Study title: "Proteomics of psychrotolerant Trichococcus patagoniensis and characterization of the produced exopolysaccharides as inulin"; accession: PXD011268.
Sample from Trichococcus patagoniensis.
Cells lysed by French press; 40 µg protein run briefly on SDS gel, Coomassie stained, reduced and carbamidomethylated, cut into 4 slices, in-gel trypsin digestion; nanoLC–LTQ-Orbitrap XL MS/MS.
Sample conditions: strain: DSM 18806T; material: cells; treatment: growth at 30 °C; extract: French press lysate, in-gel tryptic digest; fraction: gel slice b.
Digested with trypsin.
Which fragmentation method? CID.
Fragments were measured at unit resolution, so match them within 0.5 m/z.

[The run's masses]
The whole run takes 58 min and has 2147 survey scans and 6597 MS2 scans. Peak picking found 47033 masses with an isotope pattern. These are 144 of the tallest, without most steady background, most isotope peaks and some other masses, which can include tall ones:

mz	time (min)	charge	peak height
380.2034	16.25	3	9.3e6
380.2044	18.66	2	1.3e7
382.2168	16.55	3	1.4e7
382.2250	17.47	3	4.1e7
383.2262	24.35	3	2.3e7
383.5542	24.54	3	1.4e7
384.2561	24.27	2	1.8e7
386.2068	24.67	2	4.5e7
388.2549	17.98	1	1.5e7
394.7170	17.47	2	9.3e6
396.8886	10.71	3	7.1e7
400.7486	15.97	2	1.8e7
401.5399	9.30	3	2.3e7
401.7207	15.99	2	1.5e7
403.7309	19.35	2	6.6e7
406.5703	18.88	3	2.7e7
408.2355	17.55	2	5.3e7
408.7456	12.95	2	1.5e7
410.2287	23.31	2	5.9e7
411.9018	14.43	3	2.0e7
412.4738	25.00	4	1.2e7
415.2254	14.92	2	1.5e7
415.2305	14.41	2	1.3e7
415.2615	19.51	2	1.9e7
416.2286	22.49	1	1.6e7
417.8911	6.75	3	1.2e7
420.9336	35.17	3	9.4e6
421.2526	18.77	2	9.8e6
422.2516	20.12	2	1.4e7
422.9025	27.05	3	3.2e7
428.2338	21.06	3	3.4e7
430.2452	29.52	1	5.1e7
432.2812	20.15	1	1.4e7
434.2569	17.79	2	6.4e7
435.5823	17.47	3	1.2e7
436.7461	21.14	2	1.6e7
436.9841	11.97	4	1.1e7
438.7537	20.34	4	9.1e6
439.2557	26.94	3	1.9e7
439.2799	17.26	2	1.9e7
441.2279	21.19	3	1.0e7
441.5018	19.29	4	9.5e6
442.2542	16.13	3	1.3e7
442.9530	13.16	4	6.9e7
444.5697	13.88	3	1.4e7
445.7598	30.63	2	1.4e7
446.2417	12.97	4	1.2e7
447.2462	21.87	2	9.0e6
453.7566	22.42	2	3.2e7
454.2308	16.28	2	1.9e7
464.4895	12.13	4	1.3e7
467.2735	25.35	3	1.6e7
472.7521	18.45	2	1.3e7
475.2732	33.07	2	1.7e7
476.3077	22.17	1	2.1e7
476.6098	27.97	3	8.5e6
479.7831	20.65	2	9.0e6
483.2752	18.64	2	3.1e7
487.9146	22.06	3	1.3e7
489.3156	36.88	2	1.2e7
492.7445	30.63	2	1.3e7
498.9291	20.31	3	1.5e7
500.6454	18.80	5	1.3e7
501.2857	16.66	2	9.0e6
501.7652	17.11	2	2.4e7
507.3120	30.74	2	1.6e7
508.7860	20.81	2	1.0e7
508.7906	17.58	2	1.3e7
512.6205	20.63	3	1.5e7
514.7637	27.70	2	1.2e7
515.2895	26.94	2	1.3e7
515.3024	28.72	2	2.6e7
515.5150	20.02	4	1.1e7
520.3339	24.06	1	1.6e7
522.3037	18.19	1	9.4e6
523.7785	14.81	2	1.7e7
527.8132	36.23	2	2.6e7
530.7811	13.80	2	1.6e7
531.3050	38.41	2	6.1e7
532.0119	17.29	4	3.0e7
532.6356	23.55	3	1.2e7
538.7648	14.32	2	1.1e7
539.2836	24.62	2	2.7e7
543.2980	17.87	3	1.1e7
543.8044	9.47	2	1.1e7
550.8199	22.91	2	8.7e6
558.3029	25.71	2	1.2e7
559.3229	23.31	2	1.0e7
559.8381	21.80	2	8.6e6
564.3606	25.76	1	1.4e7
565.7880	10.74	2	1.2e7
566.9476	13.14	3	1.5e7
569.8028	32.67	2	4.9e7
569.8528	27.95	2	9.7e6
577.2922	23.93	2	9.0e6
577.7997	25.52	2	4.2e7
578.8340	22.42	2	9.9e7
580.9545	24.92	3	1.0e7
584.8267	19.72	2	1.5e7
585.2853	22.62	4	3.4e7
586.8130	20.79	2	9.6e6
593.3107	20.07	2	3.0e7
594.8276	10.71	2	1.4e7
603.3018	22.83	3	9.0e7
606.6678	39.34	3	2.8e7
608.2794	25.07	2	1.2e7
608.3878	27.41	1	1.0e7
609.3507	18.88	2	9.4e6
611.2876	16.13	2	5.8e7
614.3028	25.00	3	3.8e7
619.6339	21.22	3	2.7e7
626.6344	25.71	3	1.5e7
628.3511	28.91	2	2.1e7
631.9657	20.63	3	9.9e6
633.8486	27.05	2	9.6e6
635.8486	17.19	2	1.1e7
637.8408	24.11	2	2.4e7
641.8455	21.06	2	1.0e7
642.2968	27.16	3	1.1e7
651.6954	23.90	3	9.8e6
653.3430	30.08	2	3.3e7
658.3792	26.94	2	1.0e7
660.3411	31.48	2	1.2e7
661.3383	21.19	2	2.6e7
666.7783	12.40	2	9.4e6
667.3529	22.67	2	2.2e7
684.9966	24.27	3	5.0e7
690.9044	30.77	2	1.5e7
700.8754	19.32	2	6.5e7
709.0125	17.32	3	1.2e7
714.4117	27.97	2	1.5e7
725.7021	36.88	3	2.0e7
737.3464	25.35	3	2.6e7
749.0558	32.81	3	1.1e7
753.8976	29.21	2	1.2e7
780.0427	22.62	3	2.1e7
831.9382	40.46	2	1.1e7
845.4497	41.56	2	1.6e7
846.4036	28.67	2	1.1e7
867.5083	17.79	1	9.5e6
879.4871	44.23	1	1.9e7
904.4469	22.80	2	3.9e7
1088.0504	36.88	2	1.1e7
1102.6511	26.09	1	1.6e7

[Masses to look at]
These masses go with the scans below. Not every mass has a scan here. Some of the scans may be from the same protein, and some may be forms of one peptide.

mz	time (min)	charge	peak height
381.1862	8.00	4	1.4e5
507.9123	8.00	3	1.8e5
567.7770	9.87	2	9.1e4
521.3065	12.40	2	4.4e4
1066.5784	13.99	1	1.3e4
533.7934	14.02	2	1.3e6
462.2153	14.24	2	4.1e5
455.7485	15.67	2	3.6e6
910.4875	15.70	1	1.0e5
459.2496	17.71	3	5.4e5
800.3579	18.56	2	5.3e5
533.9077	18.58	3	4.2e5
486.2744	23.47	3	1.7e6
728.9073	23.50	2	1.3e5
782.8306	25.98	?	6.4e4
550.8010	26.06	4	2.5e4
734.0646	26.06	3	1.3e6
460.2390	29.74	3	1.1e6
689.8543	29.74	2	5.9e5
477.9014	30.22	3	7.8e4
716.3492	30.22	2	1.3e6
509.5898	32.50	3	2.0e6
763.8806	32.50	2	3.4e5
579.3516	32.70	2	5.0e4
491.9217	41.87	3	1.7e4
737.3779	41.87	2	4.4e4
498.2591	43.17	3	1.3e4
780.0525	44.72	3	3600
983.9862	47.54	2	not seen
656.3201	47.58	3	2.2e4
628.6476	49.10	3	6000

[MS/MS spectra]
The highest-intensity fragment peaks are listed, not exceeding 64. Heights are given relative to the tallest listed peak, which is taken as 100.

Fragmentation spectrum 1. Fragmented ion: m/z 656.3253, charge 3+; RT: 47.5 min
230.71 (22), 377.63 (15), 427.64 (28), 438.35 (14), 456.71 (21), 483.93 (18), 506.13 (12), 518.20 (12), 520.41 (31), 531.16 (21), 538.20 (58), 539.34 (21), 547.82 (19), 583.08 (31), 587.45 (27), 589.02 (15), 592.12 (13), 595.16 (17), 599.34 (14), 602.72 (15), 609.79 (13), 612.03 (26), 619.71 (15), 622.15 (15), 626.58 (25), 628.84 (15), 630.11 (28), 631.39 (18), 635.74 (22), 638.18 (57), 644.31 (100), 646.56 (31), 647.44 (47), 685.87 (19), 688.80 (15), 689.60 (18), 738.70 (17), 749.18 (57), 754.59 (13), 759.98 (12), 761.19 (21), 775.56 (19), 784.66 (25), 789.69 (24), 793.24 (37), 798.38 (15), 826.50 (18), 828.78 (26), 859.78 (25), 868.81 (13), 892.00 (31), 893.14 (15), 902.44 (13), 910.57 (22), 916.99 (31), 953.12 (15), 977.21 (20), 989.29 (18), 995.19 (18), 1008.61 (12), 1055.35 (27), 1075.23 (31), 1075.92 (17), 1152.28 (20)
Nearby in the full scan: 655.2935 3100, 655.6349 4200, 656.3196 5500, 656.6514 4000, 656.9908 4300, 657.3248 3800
Matches:
  TEATGYGLVYYTQEMLK | 0.99
From: Glutamate dehydrogenase (C8U37_101216, A0A2T5IRC4)
Ion assignments:
749.18: y6
456.71: y7²⁺
1075.23: y8
538.20: y8²⁺
644.31: y10²⁺
754.59: y12²⁺
868.81: y15²⁺
793.24: b8
1055.35: b10
609.79: b11²⁺
630.11: y5-H2O

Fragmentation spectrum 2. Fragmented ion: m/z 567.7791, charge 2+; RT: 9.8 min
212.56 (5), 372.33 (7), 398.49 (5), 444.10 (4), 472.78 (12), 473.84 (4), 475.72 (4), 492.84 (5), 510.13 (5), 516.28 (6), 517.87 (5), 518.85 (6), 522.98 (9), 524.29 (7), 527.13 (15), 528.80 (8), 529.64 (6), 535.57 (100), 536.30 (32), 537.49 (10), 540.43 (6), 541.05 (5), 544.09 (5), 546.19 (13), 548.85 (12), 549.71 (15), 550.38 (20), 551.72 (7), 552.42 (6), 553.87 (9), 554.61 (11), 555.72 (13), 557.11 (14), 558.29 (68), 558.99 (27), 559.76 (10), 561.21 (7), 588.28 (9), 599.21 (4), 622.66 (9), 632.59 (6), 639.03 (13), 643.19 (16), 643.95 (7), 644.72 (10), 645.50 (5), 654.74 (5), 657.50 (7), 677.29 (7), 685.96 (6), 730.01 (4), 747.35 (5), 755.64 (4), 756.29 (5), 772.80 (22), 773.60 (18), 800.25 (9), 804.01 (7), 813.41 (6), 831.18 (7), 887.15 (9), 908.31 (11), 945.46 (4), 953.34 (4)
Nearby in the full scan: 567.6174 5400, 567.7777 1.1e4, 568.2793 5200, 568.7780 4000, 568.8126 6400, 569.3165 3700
Matches: unknown

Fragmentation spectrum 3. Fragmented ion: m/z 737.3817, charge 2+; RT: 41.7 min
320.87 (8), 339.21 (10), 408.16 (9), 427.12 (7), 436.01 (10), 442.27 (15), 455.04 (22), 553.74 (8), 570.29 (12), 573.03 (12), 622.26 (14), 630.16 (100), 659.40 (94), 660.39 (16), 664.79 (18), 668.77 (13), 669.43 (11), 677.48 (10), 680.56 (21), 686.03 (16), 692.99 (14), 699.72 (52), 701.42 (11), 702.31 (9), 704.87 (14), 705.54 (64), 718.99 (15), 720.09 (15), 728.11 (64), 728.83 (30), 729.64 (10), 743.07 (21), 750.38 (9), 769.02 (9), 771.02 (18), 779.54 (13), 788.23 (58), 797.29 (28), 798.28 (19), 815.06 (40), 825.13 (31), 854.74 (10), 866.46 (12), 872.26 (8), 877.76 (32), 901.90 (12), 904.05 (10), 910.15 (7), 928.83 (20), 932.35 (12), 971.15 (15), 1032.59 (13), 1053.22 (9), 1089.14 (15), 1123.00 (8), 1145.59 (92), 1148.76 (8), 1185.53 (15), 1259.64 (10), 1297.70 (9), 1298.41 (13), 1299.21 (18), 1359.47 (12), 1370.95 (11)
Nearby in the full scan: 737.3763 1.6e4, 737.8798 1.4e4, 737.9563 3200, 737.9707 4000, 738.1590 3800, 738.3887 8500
Matches:
  LTNPFLEPSWNR | 0.99
From: Glucose-6-phosphate 1-dehydrogenase (zwf, A0A2T5IIY8)
Ion assignments:
659.40: y5
788.23: y6
1145.59: y9
1259.64: y10
630.16: y10²⁺
815.06: b7
1185.53: b10
408.16: b4-H2O
797.29: b7-H2O
573.03: b5 or y9²⁺
728.11: parent-H2O²⁺
660.39: y5 13C

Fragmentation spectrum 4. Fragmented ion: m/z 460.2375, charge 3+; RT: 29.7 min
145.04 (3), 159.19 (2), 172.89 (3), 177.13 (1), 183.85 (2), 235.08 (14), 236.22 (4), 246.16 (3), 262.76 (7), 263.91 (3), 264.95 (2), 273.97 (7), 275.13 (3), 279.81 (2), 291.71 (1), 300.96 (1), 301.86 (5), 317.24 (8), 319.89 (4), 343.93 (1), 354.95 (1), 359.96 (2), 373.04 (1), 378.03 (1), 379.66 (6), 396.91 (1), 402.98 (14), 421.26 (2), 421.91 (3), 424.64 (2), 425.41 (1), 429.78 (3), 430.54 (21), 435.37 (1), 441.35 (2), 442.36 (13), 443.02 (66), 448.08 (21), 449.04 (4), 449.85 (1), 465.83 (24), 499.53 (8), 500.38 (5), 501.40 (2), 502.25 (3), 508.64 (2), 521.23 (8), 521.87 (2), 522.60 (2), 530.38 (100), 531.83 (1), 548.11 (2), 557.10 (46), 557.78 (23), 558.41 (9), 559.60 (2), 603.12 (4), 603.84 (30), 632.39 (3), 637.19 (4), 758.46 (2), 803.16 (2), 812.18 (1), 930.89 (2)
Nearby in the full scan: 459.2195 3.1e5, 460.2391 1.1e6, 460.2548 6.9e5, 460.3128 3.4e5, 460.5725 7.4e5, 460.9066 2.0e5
Matches:
  DGFEATAEKLAAR | 0.99
From: Serine--tRNA ligase (serS, A0A2T5IIC9)
Ion assignments:
246.16: y2
317.24: y3
159.19: y3²⁺
558.41: y5
465.83: y9²⁺
530.38: y10²⁺
603.84: y11²⁺
632.39: y12²⁺
502.25: b5-H2O
145.04: a2
402.98: y11³⁺ or b8-NH3²⁺
430.54: y8²⁺ or y4
559.60: y5 13C

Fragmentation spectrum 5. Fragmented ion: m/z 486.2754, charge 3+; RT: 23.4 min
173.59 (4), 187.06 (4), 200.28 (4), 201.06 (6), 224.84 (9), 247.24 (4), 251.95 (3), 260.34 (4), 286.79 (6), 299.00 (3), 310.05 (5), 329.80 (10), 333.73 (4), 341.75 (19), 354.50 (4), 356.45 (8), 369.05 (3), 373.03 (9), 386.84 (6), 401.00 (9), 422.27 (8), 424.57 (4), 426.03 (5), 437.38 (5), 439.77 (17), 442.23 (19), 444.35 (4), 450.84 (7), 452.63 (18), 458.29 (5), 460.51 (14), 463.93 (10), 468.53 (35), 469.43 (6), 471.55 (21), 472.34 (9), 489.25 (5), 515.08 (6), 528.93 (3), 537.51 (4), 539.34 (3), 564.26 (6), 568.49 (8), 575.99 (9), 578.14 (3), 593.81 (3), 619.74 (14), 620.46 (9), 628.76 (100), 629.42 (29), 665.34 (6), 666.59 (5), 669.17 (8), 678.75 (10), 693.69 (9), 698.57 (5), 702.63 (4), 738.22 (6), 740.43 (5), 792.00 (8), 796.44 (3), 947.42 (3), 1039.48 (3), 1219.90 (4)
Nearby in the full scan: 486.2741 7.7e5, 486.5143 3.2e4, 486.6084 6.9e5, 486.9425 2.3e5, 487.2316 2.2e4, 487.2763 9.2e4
Matches:
  TVAKDYIEKVYK | 0.99
From: Glutamate dehydrogenase (C8U37_101216, A0A2T5IRC4)
Ion assignments:
310.05: y2
537.51: y4
333.73: y5²⁺
471.55: y7²⁺
628.76: y10²⁺
678.75: y11²⁺
201.06: b2
460.51: b8²⁺
452.63: y11³⁺ or b8-NH3²⁺

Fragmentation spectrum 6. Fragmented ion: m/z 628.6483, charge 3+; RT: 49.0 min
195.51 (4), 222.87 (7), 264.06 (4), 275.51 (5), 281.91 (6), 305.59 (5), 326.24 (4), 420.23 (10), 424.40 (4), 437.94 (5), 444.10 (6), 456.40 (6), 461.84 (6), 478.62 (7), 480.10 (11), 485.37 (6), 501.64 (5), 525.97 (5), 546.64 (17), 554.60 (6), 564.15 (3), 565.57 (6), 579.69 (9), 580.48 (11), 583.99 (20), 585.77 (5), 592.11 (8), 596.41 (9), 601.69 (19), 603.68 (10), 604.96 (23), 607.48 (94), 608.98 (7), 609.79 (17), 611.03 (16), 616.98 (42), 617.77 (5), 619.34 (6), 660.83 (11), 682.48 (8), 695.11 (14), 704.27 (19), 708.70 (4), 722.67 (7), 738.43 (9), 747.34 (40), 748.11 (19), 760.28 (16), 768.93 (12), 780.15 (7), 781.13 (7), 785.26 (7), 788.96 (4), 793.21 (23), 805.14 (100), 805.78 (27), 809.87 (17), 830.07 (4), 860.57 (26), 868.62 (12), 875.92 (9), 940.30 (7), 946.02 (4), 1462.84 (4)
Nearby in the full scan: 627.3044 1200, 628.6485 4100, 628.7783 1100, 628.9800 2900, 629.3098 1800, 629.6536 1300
Matches:
  M[+15.9949]QDSSIDQVIRDFVSK | 0.99
From: Galactose-1-phosphate uridylyltransferase (galT, A0A2T5I996)
Ion assignments:
480.10: y4
546.64: y9²⁺
603.68: y10²⁺
660.83: y11²⁺
704.27: y12²⁺
747.34: y13²⁺
805.14: y14²⁺
579.69: y15³⁺
793.21: b7
695.11: y12-H2O²⁺
738.43: y13-H2O²⁺

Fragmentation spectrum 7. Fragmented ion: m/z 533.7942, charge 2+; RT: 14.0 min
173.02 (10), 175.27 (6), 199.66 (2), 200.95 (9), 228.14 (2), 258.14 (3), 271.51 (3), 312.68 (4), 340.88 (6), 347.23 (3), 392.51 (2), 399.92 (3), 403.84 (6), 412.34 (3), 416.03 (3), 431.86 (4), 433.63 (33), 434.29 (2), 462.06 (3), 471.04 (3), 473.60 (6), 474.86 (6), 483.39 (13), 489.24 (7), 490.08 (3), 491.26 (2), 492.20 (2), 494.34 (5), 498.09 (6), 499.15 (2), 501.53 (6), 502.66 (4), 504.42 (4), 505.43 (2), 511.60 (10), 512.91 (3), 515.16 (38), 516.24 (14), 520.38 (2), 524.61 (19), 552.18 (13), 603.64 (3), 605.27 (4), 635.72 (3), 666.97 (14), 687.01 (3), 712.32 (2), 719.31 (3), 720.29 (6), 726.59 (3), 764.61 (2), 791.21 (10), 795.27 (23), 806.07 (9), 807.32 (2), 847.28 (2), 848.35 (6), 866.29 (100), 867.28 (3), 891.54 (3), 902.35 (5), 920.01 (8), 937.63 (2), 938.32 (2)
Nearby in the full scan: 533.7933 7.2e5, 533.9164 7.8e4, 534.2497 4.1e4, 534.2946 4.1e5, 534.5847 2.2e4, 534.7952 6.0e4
Relative to scan 5, this peptide measures about 390.23 Da lighter. Recurring here: that scan's b2. Moved by the same mass, divided by the ion's charge: scan 5's y10²⁺ to 433.63 (y7²⁺ here), y11²⁺ to 483.39 (y8²⁺ here).
Matches:
  TVAKDYIEK | 0.99
From: Glutamate dehydrogenase (C8U37_101216, A0A2T5IRC4)
Ion assignments:
552.18: y4
795.27: y6
866.29: y7
433.63: y7²⁺
483.39: y8²⁺
200.95: b2
515.16: b5
791.21: b7
848.35: y7-H2O
498.09: b5-NH3
902.35: b8-H2O
173.02: a2
524.61: parent-H2O²⁺
499.15: b5-NH3 13C
516.24: b5 13C
867.28: y7 13C

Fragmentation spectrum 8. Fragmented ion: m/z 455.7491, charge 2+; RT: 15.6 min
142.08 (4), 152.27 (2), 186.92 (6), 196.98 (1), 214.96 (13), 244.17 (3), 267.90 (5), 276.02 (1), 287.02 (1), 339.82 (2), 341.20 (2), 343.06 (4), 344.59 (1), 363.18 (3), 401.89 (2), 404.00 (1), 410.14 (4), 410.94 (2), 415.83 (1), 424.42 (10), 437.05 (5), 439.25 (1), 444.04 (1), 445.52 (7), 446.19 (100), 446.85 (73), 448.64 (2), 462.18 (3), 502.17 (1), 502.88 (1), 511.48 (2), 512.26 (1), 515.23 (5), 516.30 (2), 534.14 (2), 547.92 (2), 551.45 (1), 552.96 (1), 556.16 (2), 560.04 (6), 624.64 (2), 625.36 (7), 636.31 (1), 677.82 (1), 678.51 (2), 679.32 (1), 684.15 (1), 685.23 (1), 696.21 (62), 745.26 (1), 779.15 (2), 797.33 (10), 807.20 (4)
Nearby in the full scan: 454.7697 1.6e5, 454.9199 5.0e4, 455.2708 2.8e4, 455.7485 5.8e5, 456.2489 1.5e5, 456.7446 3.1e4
Matches:
  LTAYVSEK | 0.99
From: Glutamate dehydrogenase (C8U37_101216, A0A2T5IRC4)
Ion assignments:
363.18: y3
462.18: y4
625.36: y5
696.21: y6
797.33: y7
214.96: b2
267.90: b3-H2O
446.85: parent-H2O²⁺

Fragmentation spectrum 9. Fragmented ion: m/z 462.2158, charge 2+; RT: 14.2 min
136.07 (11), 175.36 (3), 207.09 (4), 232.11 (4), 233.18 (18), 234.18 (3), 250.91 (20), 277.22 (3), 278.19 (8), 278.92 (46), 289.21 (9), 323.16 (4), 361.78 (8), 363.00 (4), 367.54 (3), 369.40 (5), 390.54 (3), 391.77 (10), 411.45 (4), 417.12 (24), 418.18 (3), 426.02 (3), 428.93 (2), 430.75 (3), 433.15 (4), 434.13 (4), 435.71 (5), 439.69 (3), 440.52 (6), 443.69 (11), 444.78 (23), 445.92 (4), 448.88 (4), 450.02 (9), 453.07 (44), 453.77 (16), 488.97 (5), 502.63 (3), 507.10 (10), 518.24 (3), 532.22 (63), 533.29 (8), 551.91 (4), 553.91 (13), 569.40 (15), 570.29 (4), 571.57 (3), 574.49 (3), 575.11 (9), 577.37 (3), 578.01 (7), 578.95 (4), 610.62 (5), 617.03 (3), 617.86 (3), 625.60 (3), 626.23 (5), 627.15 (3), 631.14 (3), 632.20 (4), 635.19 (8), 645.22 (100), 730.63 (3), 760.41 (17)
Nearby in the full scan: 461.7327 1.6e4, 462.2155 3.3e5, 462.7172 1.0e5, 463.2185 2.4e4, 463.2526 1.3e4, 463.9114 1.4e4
Matches:
  YDLDQNR | 0.99
From: Glucose-6-phosphate 1-dehydrogenase (zwf, A0A2T5IIY8)
Ion assignments:
289.21: y2
417.12: y3
532.22: y4
645.22: y5
760.41: y6
278.92: b2
507.10: b4
635.19: b5
250.91: a2
453.07: parent-H2O²⁺
418.18: y3 13C
533.29: y4 13C

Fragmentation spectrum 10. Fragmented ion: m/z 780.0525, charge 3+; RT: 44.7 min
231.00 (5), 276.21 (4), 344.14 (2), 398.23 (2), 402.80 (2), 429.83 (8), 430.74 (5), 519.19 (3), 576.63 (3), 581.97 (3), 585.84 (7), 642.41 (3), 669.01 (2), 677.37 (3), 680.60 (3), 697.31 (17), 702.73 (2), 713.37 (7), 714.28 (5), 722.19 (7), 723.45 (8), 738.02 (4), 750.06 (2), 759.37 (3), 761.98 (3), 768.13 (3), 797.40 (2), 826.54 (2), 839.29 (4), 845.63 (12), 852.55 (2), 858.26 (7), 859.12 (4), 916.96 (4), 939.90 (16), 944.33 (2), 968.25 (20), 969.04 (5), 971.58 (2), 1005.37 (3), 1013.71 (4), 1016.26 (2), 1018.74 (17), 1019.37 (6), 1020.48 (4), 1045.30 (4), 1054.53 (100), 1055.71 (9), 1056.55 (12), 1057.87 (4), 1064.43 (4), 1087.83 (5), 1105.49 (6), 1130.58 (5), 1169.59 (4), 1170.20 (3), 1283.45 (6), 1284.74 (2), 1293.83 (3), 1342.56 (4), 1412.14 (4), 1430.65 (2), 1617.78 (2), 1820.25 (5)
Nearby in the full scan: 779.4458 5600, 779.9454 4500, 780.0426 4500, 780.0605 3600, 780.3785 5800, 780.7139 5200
Against scan 1, the neutral mass is about 371.18 Da heavier. Moved by the same mass, divided by the ion's charge: that scan's y7²⁺ to 642.41 (y11²⁺ here), y12²⁺ to 939.90 (y16²⁺ here), y15²⁺ to 1054.53 (y19²⁺ here).
Matches:
  TEATGYGLVYYTQEMLKAN[+0.9840]GK | 0.85
From: Glutamate dehydrogenase (C8U37_101216, A0A2T5IRC4)
Ion assignments:
1019.37: y9
1283.45: y11
642.41: y11²⁺
858.26: y15²⁺
939.90: y16²⁺
968.25: y17²⁺
1018.74: y18²⁺
1054.53: y19²⁺
231.00: b2
697.31: y19-H2O³⁺
519.19: b10-H2O²⁺
845.63: b15-H2O²⁺
1020.48: y9 13C

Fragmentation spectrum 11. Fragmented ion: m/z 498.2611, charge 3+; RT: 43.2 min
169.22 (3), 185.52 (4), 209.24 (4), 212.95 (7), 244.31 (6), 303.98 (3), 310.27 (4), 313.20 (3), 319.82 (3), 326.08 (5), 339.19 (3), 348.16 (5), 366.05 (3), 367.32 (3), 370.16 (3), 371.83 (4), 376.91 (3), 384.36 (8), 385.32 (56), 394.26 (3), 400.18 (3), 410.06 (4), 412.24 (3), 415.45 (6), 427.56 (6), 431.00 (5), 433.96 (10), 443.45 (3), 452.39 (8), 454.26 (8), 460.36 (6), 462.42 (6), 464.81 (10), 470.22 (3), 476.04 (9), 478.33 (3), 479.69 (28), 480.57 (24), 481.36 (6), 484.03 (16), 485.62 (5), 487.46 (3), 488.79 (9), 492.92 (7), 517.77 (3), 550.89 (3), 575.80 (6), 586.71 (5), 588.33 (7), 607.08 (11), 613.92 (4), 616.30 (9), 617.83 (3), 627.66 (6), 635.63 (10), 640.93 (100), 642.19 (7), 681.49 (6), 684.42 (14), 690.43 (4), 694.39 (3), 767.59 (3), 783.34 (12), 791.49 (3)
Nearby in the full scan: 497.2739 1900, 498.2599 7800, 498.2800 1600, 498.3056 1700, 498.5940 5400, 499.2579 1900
Matches:
  IVSFRVPWMDDK | 0.98
From: Glutamate dehydrogenase (C8U37_101216, A0A2T5IRC4)
Ion assignments:
694.39: y5
791.49: y6
640.93: y10²⁺
616.30: b10²⁺
684.42: b6-H2O

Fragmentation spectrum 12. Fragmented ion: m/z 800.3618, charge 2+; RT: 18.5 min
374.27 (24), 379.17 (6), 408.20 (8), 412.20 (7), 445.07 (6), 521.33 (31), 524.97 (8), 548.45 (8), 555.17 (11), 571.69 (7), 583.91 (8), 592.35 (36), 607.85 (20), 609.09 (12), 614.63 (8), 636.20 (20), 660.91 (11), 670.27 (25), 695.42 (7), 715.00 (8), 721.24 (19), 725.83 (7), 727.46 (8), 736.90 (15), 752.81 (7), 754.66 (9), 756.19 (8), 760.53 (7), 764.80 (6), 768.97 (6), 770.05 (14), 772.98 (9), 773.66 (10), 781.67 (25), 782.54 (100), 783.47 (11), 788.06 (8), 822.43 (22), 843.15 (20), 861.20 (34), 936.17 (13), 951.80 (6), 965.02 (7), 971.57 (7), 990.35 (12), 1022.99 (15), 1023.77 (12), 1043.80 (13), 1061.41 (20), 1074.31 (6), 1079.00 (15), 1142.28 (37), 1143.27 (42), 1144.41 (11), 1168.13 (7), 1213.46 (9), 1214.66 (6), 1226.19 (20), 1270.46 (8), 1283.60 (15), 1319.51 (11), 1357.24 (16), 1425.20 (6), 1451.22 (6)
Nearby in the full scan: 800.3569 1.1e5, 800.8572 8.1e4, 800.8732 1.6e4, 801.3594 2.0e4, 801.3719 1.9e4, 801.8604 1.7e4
Matches:
  EISSC[+57.0215]SNTEAFQAR | 0.99
From: Serine--tRNA ligase (serS, A0A2T5IIC9)
Ion assignments:
374.27: y3
521.33: y4
721.24: y6
822.43: y7
936.17: y8
1270.46: y11
1357.24: y12
1226.19: b11
861.20: b8-H2O
990.35: b9-H2O
1061.41: b10-H2O
636.20: a6
592.35: y5 or y10²⁺

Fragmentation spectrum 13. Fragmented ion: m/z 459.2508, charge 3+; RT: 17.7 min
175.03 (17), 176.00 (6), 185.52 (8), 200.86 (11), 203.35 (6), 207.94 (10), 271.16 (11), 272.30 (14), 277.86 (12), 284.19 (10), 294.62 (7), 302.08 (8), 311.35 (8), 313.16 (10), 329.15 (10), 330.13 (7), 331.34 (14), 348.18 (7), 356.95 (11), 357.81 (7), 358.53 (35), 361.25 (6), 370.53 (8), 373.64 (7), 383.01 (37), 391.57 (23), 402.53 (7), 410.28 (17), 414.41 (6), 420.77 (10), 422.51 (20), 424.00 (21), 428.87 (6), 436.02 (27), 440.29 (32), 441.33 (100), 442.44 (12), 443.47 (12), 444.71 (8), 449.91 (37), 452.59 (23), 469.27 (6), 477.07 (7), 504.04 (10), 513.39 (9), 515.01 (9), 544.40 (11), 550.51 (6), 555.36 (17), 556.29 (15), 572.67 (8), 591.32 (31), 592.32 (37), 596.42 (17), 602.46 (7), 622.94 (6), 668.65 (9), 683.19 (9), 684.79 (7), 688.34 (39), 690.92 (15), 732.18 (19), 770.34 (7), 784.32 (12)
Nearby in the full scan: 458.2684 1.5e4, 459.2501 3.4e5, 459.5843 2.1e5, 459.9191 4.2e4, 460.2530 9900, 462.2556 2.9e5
Matches: no confident match

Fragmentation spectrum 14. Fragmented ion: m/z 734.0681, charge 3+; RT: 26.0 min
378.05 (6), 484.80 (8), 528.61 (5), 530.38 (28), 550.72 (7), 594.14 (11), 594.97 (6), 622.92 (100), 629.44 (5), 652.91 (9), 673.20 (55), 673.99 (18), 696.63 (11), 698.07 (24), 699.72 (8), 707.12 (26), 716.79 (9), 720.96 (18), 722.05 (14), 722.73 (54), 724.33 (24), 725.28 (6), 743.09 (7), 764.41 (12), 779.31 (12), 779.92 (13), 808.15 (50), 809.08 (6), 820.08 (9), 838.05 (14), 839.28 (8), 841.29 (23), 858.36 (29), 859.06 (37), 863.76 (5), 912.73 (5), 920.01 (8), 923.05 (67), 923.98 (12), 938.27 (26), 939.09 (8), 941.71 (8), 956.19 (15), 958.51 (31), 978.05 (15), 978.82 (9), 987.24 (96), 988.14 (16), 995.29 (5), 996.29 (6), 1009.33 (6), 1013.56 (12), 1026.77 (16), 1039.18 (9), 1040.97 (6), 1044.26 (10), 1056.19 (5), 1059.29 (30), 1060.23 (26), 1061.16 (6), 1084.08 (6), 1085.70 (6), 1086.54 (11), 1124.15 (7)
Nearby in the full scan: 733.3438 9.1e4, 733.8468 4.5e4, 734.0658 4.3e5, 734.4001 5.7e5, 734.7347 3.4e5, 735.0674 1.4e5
Matches:
  LNGAETGVLTGKPVVM[+15.9949]NGSLAR | 0.99
From: Glutamate dehydrogenase (C8U37_101216, A0A2T5IRC4)
Ion assignments:
764.41: y7
530.38: y10²⁺
622.92: y12²⁺
673.20: y13²⁺
779.92: y15²⁺
808.15: y16²⁺
858.36: y17²⁺
923.05: y18²⁺
958.51: y19²⁺
987.24: y20²⁺
1044.26: y21²⁺
696.63: y21³⁺
724.33: b8-H2O
978.05: b20²⁺ or y20-H2O²⁺
1013.56: b11 or b21²⁺

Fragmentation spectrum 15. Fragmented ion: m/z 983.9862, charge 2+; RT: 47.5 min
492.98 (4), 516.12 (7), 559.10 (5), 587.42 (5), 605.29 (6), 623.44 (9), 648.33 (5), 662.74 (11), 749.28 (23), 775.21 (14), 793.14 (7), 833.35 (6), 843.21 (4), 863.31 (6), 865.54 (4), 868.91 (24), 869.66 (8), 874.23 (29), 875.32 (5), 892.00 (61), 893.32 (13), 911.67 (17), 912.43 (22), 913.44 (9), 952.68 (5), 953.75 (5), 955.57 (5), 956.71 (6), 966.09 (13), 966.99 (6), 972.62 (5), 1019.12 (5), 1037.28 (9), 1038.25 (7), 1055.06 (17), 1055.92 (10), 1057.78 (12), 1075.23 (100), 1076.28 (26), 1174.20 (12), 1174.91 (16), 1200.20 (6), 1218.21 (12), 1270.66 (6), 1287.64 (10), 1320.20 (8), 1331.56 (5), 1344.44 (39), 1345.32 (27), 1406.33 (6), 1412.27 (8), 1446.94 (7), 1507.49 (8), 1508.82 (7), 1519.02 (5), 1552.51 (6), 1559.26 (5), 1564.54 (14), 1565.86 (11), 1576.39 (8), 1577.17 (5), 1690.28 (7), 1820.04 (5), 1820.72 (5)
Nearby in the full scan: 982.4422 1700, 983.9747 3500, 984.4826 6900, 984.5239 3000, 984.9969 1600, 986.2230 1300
The same neutral mass as scan 1, in a different charge state and at about the same time. The peaks in common include that scan's b8, b10, y6, y8 and y15²⁺.
Matches:
  TEATGYGLVYYTQEMLK | 0.99
From: Glutamate dehydrogenase (C8U37_101216, A0A2T5IRC4)
Ion assignments:
648.33: y5
749.28: y6
912.43: y7
1075.23: y8
1174.20: y9
1287.64: y10
1344.44: y11
1507.49: y12
1564.54: y13
833.35: y14²⁺
868.91: y15²⁺
793.14: b8
892.00: b9
1055.06: b10
1218.21: b11
1576.39: b14
1820.72: b16
775.21: b8-H2O
874.23: b9-H2O
1037.28: b10-H2O
1200.20: b11-H2O
875.32: b9-H2O 13C
913.44: y7 13C
1038.25: b10-H2O 13C
1055.92: b10 13C
1076.28: y8 13C
1345.32: y11 13C

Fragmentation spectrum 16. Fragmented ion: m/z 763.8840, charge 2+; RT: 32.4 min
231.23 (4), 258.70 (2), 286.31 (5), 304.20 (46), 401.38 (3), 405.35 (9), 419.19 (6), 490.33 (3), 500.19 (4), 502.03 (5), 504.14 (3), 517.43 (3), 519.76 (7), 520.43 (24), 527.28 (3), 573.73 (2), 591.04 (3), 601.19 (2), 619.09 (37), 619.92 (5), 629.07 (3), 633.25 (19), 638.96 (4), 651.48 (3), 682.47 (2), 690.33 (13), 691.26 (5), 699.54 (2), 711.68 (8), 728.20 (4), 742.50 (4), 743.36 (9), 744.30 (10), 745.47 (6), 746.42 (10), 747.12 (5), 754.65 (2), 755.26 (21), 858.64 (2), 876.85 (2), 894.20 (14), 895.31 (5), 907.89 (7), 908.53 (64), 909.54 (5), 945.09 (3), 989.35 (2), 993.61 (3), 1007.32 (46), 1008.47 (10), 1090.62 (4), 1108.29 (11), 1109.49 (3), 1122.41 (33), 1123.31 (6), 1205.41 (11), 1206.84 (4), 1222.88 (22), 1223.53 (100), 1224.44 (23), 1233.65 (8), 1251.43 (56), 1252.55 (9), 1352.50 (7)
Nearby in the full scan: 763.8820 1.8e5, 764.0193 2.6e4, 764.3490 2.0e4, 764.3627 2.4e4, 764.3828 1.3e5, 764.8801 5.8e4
Matches:
  FKEDVFQLTDER | 0.99
From: Serine--tRNA ligase (serS, A0A2T5IIC9)
Ion assignments:
304.20: y2
419.19: y3
633.25: y5
908.53: y7
1007.32: y8
1122.41: y9
1251.43: y10
690.33: y11²⁺
405.35: b3
619.09: b5
894.20: b7
1108.29: b9
1223.53: b10
1352.50: b11
743.36: y6-H2O
744.30: y6-NH3
601.19: b5-H2O
1205.41: b10-H2O
520.43: y4 or b4
619.92: b5 13C
745.47: y6-NH3 13C
895.31: b7 13C
909.54: y7 13C
1008.47: y8 13C
1123.31: y9 13C
1224.44: b10 13C
1252.55: y10 13C

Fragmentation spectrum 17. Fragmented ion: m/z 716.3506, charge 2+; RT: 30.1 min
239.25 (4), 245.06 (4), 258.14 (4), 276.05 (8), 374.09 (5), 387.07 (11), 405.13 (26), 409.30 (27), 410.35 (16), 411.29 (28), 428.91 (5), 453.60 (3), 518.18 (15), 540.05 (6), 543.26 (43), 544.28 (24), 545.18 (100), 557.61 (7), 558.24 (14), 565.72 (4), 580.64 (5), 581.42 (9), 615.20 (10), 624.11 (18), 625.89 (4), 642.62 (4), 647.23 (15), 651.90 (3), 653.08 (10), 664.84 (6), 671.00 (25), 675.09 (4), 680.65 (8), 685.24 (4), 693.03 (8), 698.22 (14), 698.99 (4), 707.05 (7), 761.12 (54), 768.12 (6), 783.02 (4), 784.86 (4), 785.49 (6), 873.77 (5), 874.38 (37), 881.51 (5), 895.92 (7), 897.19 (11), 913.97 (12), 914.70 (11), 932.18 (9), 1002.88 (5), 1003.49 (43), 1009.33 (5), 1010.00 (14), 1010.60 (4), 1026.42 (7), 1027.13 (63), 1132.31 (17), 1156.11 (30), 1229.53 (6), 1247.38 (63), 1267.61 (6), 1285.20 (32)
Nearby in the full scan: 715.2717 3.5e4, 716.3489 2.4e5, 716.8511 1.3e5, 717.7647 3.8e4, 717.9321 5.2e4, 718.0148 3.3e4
Matches:
  ALDEELNEIEEK | 0.99
From: Serine--tRNA ligase (serS, A0A2T5IIC9)
Ion assignments:
276.05: y2
405.13: y3
518.18: y4
647.23: y5
761.12: y6
874.38: y7
1003.49: y8
1132.31: y9
1247.38: y10
624.11: y10²⁺
680.65: y11²⁺
428.91: b4
558.24: b5
671.00: b6
913.97: b8
1027.13: b9
1156.11: b10
1285.20: b11
387.07: y3-H2O
615.20: y10-H2O²⁺
540.05: b5-H2O
653.08: b6-H2O
768.12: b7-NH3
897.19: b8-NH3
1009.33: b9-H2O

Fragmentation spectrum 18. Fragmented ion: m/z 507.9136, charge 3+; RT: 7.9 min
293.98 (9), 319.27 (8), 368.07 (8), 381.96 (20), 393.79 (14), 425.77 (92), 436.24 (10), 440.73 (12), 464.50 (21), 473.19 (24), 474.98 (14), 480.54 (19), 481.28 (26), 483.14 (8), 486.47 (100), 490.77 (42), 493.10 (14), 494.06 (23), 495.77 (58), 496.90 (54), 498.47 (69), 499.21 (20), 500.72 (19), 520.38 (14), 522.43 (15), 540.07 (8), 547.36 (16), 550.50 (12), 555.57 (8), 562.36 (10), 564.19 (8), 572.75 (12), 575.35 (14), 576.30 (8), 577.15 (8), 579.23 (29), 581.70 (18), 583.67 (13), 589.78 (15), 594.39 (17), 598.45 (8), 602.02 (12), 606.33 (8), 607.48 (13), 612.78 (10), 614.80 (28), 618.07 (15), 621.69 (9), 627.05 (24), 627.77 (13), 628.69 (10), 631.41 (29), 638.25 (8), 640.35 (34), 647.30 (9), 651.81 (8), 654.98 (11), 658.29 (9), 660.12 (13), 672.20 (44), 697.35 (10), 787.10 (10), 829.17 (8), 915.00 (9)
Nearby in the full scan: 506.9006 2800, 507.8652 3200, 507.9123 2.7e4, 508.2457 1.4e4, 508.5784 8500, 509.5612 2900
Matches:
  NKENADDKIAEM[+15.9949]K | 0.99
From: Serine--tRNA ligase (serS, A0A2T5IIC9)
Ion assignments:
293.98: y2
494.06: y4
368.07: y6²⁺
425.77: y7²⁺
483.14: y8²⁺
640.35: y11²⁺
672.20: b6
550.50: b10²⁺
614.80: b11²⁺
540.07: b5-NH3

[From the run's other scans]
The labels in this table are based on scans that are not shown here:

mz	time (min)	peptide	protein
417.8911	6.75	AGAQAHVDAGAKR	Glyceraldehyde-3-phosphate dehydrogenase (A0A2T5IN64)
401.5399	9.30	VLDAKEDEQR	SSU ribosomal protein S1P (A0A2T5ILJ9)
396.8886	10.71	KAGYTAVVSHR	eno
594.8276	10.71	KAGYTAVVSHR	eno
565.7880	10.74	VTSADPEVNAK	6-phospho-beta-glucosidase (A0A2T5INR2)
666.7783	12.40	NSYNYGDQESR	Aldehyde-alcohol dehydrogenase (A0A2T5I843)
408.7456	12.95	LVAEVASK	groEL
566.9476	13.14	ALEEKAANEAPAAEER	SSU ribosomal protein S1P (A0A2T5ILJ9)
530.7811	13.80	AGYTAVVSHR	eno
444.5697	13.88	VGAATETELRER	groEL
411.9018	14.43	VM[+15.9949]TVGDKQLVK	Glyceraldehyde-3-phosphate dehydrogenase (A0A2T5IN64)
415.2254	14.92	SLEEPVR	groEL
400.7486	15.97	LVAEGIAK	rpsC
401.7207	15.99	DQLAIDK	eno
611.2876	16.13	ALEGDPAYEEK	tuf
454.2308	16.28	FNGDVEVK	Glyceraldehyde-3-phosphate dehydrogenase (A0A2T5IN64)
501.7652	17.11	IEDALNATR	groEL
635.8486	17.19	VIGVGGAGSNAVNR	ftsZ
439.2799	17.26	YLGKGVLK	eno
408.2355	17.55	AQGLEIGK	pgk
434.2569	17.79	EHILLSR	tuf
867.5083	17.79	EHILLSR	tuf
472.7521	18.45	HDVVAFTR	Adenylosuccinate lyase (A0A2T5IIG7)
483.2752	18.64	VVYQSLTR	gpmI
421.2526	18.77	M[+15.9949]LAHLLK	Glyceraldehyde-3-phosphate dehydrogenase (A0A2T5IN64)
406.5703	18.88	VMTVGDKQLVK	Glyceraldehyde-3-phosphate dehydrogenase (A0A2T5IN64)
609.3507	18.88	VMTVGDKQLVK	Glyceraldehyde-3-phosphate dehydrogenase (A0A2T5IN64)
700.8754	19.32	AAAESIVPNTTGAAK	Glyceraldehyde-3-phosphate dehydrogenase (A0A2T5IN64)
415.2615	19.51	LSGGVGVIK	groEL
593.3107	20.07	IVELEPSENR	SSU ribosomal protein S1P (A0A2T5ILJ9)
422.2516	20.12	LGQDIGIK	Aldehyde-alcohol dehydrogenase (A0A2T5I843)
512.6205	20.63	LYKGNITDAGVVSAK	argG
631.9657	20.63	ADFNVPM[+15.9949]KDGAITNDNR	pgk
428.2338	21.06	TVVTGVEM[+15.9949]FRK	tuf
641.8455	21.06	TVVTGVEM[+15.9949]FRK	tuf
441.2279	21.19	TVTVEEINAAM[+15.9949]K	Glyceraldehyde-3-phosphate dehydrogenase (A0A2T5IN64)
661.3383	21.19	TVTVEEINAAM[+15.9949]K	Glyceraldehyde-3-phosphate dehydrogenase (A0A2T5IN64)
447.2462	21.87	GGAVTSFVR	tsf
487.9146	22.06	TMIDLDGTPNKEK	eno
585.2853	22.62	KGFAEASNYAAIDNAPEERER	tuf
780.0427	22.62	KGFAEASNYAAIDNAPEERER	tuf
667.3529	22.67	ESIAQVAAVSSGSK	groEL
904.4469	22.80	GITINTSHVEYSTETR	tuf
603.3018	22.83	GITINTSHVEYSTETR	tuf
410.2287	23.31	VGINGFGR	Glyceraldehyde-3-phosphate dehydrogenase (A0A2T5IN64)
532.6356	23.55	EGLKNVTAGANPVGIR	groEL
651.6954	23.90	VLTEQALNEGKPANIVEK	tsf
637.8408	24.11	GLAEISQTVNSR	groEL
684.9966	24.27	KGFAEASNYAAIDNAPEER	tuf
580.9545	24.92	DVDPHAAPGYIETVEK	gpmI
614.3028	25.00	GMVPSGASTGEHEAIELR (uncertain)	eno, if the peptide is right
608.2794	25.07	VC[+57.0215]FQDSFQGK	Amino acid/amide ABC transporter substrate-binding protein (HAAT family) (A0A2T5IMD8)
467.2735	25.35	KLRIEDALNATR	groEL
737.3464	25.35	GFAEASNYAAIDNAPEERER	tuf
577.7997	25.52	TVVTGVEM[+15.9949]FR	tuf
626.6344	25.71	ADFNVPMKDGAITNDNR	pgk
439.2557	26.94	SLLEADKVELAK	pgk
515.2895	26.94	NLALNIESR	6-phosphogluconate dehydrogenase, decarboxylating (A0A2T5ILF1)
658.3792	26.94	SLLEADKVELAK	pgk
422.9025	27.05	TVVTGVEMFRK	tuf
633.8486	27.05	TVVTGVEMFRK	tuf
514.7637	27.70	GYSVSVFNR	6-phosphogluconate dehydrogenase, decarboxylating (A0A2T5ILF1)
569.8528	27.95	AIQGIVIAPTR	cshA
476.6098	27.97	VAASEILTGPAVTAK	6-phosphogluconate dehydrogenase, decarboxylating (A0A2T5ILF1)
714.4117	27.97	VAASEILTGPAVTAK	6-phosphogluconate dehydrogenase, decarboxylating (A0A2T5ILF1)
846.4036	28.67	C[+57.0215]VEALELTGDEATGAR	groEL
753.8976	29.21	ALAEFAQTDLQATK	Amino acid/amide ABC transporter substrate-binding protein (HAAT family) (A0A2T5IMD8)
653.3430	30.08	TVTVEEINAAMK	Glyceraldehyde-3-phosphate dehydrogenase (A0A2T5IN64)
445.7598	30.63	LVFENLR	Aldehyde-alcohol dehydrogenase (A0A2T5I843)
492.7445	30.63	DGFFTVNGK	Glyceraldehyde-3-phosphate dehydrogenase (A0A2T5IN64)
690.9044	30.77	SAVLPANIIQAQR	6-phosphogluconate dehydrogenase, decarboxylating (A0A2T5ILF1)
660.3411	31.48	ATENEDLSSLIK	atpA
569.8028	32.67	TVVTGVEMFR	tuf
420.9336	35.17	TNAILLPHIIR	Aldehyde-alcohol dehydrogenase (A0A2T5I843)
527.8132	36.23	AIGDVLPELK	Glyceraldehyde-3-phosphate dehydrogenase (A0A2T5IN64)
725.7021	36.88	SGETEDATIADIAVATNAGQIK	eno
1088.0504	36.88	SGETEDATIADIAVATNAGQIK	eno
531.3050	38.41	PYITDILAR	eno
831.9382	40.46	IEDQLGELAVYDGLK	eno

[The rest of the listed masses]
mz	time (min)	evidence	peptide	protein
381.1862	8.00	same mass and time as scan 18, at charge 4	NKENADDKIAEM[+15.9949]K	serS
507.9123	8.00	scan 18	NKENADDKIAEM[+15.9949]K	serS
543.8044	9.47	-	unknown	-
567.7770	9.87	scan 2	unknown	-
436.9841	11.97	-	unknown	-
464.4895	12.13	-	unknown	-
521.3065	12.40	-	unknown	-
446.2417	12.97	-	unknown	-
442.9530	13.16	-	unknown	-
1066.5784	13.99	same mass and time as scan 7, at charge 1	TVAKDYIEK	Glutamate dehydrogenase (A0A2T5IRC4)
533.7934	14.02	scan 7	TVAKDYIEK	Glutamate dehydrogenase (A0A2T5IRC4)
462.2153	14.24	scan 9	YDLDQNR	zwf
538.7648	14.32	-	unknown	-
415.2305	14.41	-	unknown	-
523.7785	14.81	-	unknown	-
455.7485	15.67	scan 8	LTAYVSEK	Glutamate dehydrogenase (A0A2T5IRC4)
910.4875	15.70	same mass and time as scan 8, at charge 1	LTAYVSEK	Glutamate dehydrogenase (A0A2T5IRC4)
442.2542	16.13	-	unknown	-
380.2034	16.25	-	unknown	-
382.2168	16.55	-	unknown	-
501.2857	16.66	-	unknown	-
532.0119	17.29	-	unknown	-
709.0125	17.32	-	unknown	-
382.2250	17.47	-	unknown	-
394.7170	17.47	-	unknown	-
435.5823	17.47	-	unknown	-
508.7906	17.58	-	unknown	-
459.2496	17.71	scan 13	unknown	-
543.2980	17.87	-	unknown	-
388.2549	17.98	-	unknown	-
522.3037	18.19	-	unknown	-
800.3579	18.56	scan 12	EISSC[+57.0215]SNTEAFQAR	serS
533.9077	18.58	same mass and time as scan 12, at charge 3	EISSC[+57.0215]SNTEAFQAR	serS
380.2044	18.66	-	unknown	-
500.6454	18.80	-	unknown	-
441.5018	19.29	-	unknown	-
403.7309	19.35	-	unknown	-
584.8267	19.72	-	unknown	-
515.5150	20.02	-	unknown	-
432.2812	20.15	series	probably an ethoxylated polymer, one of a series 44.026 Da apart in neutral mass	-
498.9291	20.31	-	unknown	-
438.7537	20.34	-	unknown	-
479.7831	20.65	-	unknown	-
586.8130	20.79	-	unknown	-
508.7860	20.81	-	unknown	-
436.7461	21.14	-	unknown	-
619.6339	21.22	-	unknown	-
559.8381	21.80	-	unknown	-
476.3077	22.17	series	probably an ethoxylated polymer, one of a series 44.026 Da apart in neutral mass	-
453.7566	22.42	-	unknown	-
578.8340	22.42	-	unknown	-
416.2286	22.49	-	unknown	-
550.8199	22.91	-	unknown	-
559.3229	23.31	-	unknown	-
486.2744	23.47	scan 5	TVAKDYIEKVYK	Glutamate dehydrogenase (A0A2T5IRC4)
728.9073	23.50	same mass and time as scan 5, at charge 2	TVAKDYIEKVYK	Glutamate dehydrogenase (A0A2T5IRC4)
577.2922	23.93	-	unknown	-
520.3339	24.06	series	probably an ethoxylated polymer, one of a series 44.026 Da apart in neutral mass	-
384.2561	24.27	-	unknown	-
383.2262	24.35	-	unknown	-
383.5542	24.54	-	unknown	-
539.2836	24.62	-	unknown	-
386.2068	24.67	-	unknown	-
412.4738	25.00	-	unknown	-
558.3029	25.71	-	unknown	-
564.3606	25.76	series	probably an ethoxylated polymer, one of a series 44.026 Da apart in neutral mass	-
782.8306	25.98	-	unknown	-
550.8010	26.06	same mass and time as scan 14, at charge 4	LNGAETGVLTGKPVVM[+15.9949]NGSLAR	Glutamate dehydrogenase (A0A2T5IRC4)
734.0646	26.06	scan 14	LNGAETGVLTGKPVVM[+15.9949]NGSLAR	Glutamate dehydrogenase (A0A2T5IRC4)
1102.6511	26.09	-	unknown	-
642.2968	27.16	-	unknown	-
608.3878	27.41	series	probably an ethoxylated polymer, one of a series 44.026 Da apart in neutral mass	-
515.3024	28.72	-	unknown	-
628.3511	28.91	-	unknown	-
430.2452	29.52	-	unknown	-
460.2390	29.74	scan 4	DGFEATAEKLAAR	serS
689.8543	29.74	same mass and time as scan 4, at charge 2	DGFEATAEKLAAR	serS
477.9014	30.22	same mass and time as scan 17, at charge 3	ALDEELNEIEEK	serS
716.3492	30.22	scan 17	ALDEELNEIEEK	serS
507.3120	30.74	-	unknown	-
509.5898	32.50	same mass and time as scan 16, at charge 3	FKEDVFQLTDER	serS
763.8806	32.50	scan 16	FKEDVFQLTDER	serS
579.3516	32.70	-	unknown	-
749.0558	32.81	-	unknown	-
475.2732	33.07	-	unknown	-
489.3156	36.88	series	probably an ethoxylated polymer, one of a series 44.026 Da apart in neutral mass	-
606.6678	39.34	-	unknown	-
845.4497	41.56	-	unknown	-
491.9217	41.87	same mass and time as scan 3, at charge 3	LTNPFLEPSWNR	zwf
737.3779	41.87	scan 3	LTNPFLEPSWNR	zwf
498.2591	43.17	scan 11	IVSFRVPWMDDK	Glutamate dehydrogenase (A0A2T5IRC4)
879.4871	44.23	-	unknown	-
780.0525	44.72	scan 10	TEATGYGLVYYTQEMLKAN[+0.9840]GK	Glutamate dehydrogenase (A0A2T5IRC4)
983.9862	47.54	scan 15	TEATGYGLVYYTQEMLK	Glutamate dehydrogenase (A0A2T5IRC4)
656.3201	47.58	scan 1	TEATGYGLVYYTQEMLK	Glutamate dehydrogenase (A0A2T5IRC4)
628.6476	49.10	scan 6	M[+15.9949]QDSSIDQVIRDFVSK	galT

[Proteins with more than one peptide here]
- Scans 1, 5, 7, 8, 10, 11, 14 and 15: 7 peptides of Glutamate dehydrogenase (C8U37_101216, A0A2T5IRC4). These scans cover residues 2-13, 61-72, 187-229 and 291-298 of its 448 residues.
- Scans 3 and 9: 2 peptides of Glucose-6-phosphate 1-dehydrogenase (zwf, A0A2T5IIY8). These scans cover residues 107-113 and 194-205 of its 501 residues.
- Scans 4, 12, 16, 17 and 18: 5 peptides of Serine--tRNA ligase (serS, A0A2T5IIC9). These scans cover residues 9-21, 65-77, 85-96, 214-225 and 350-363 of its 433 residues.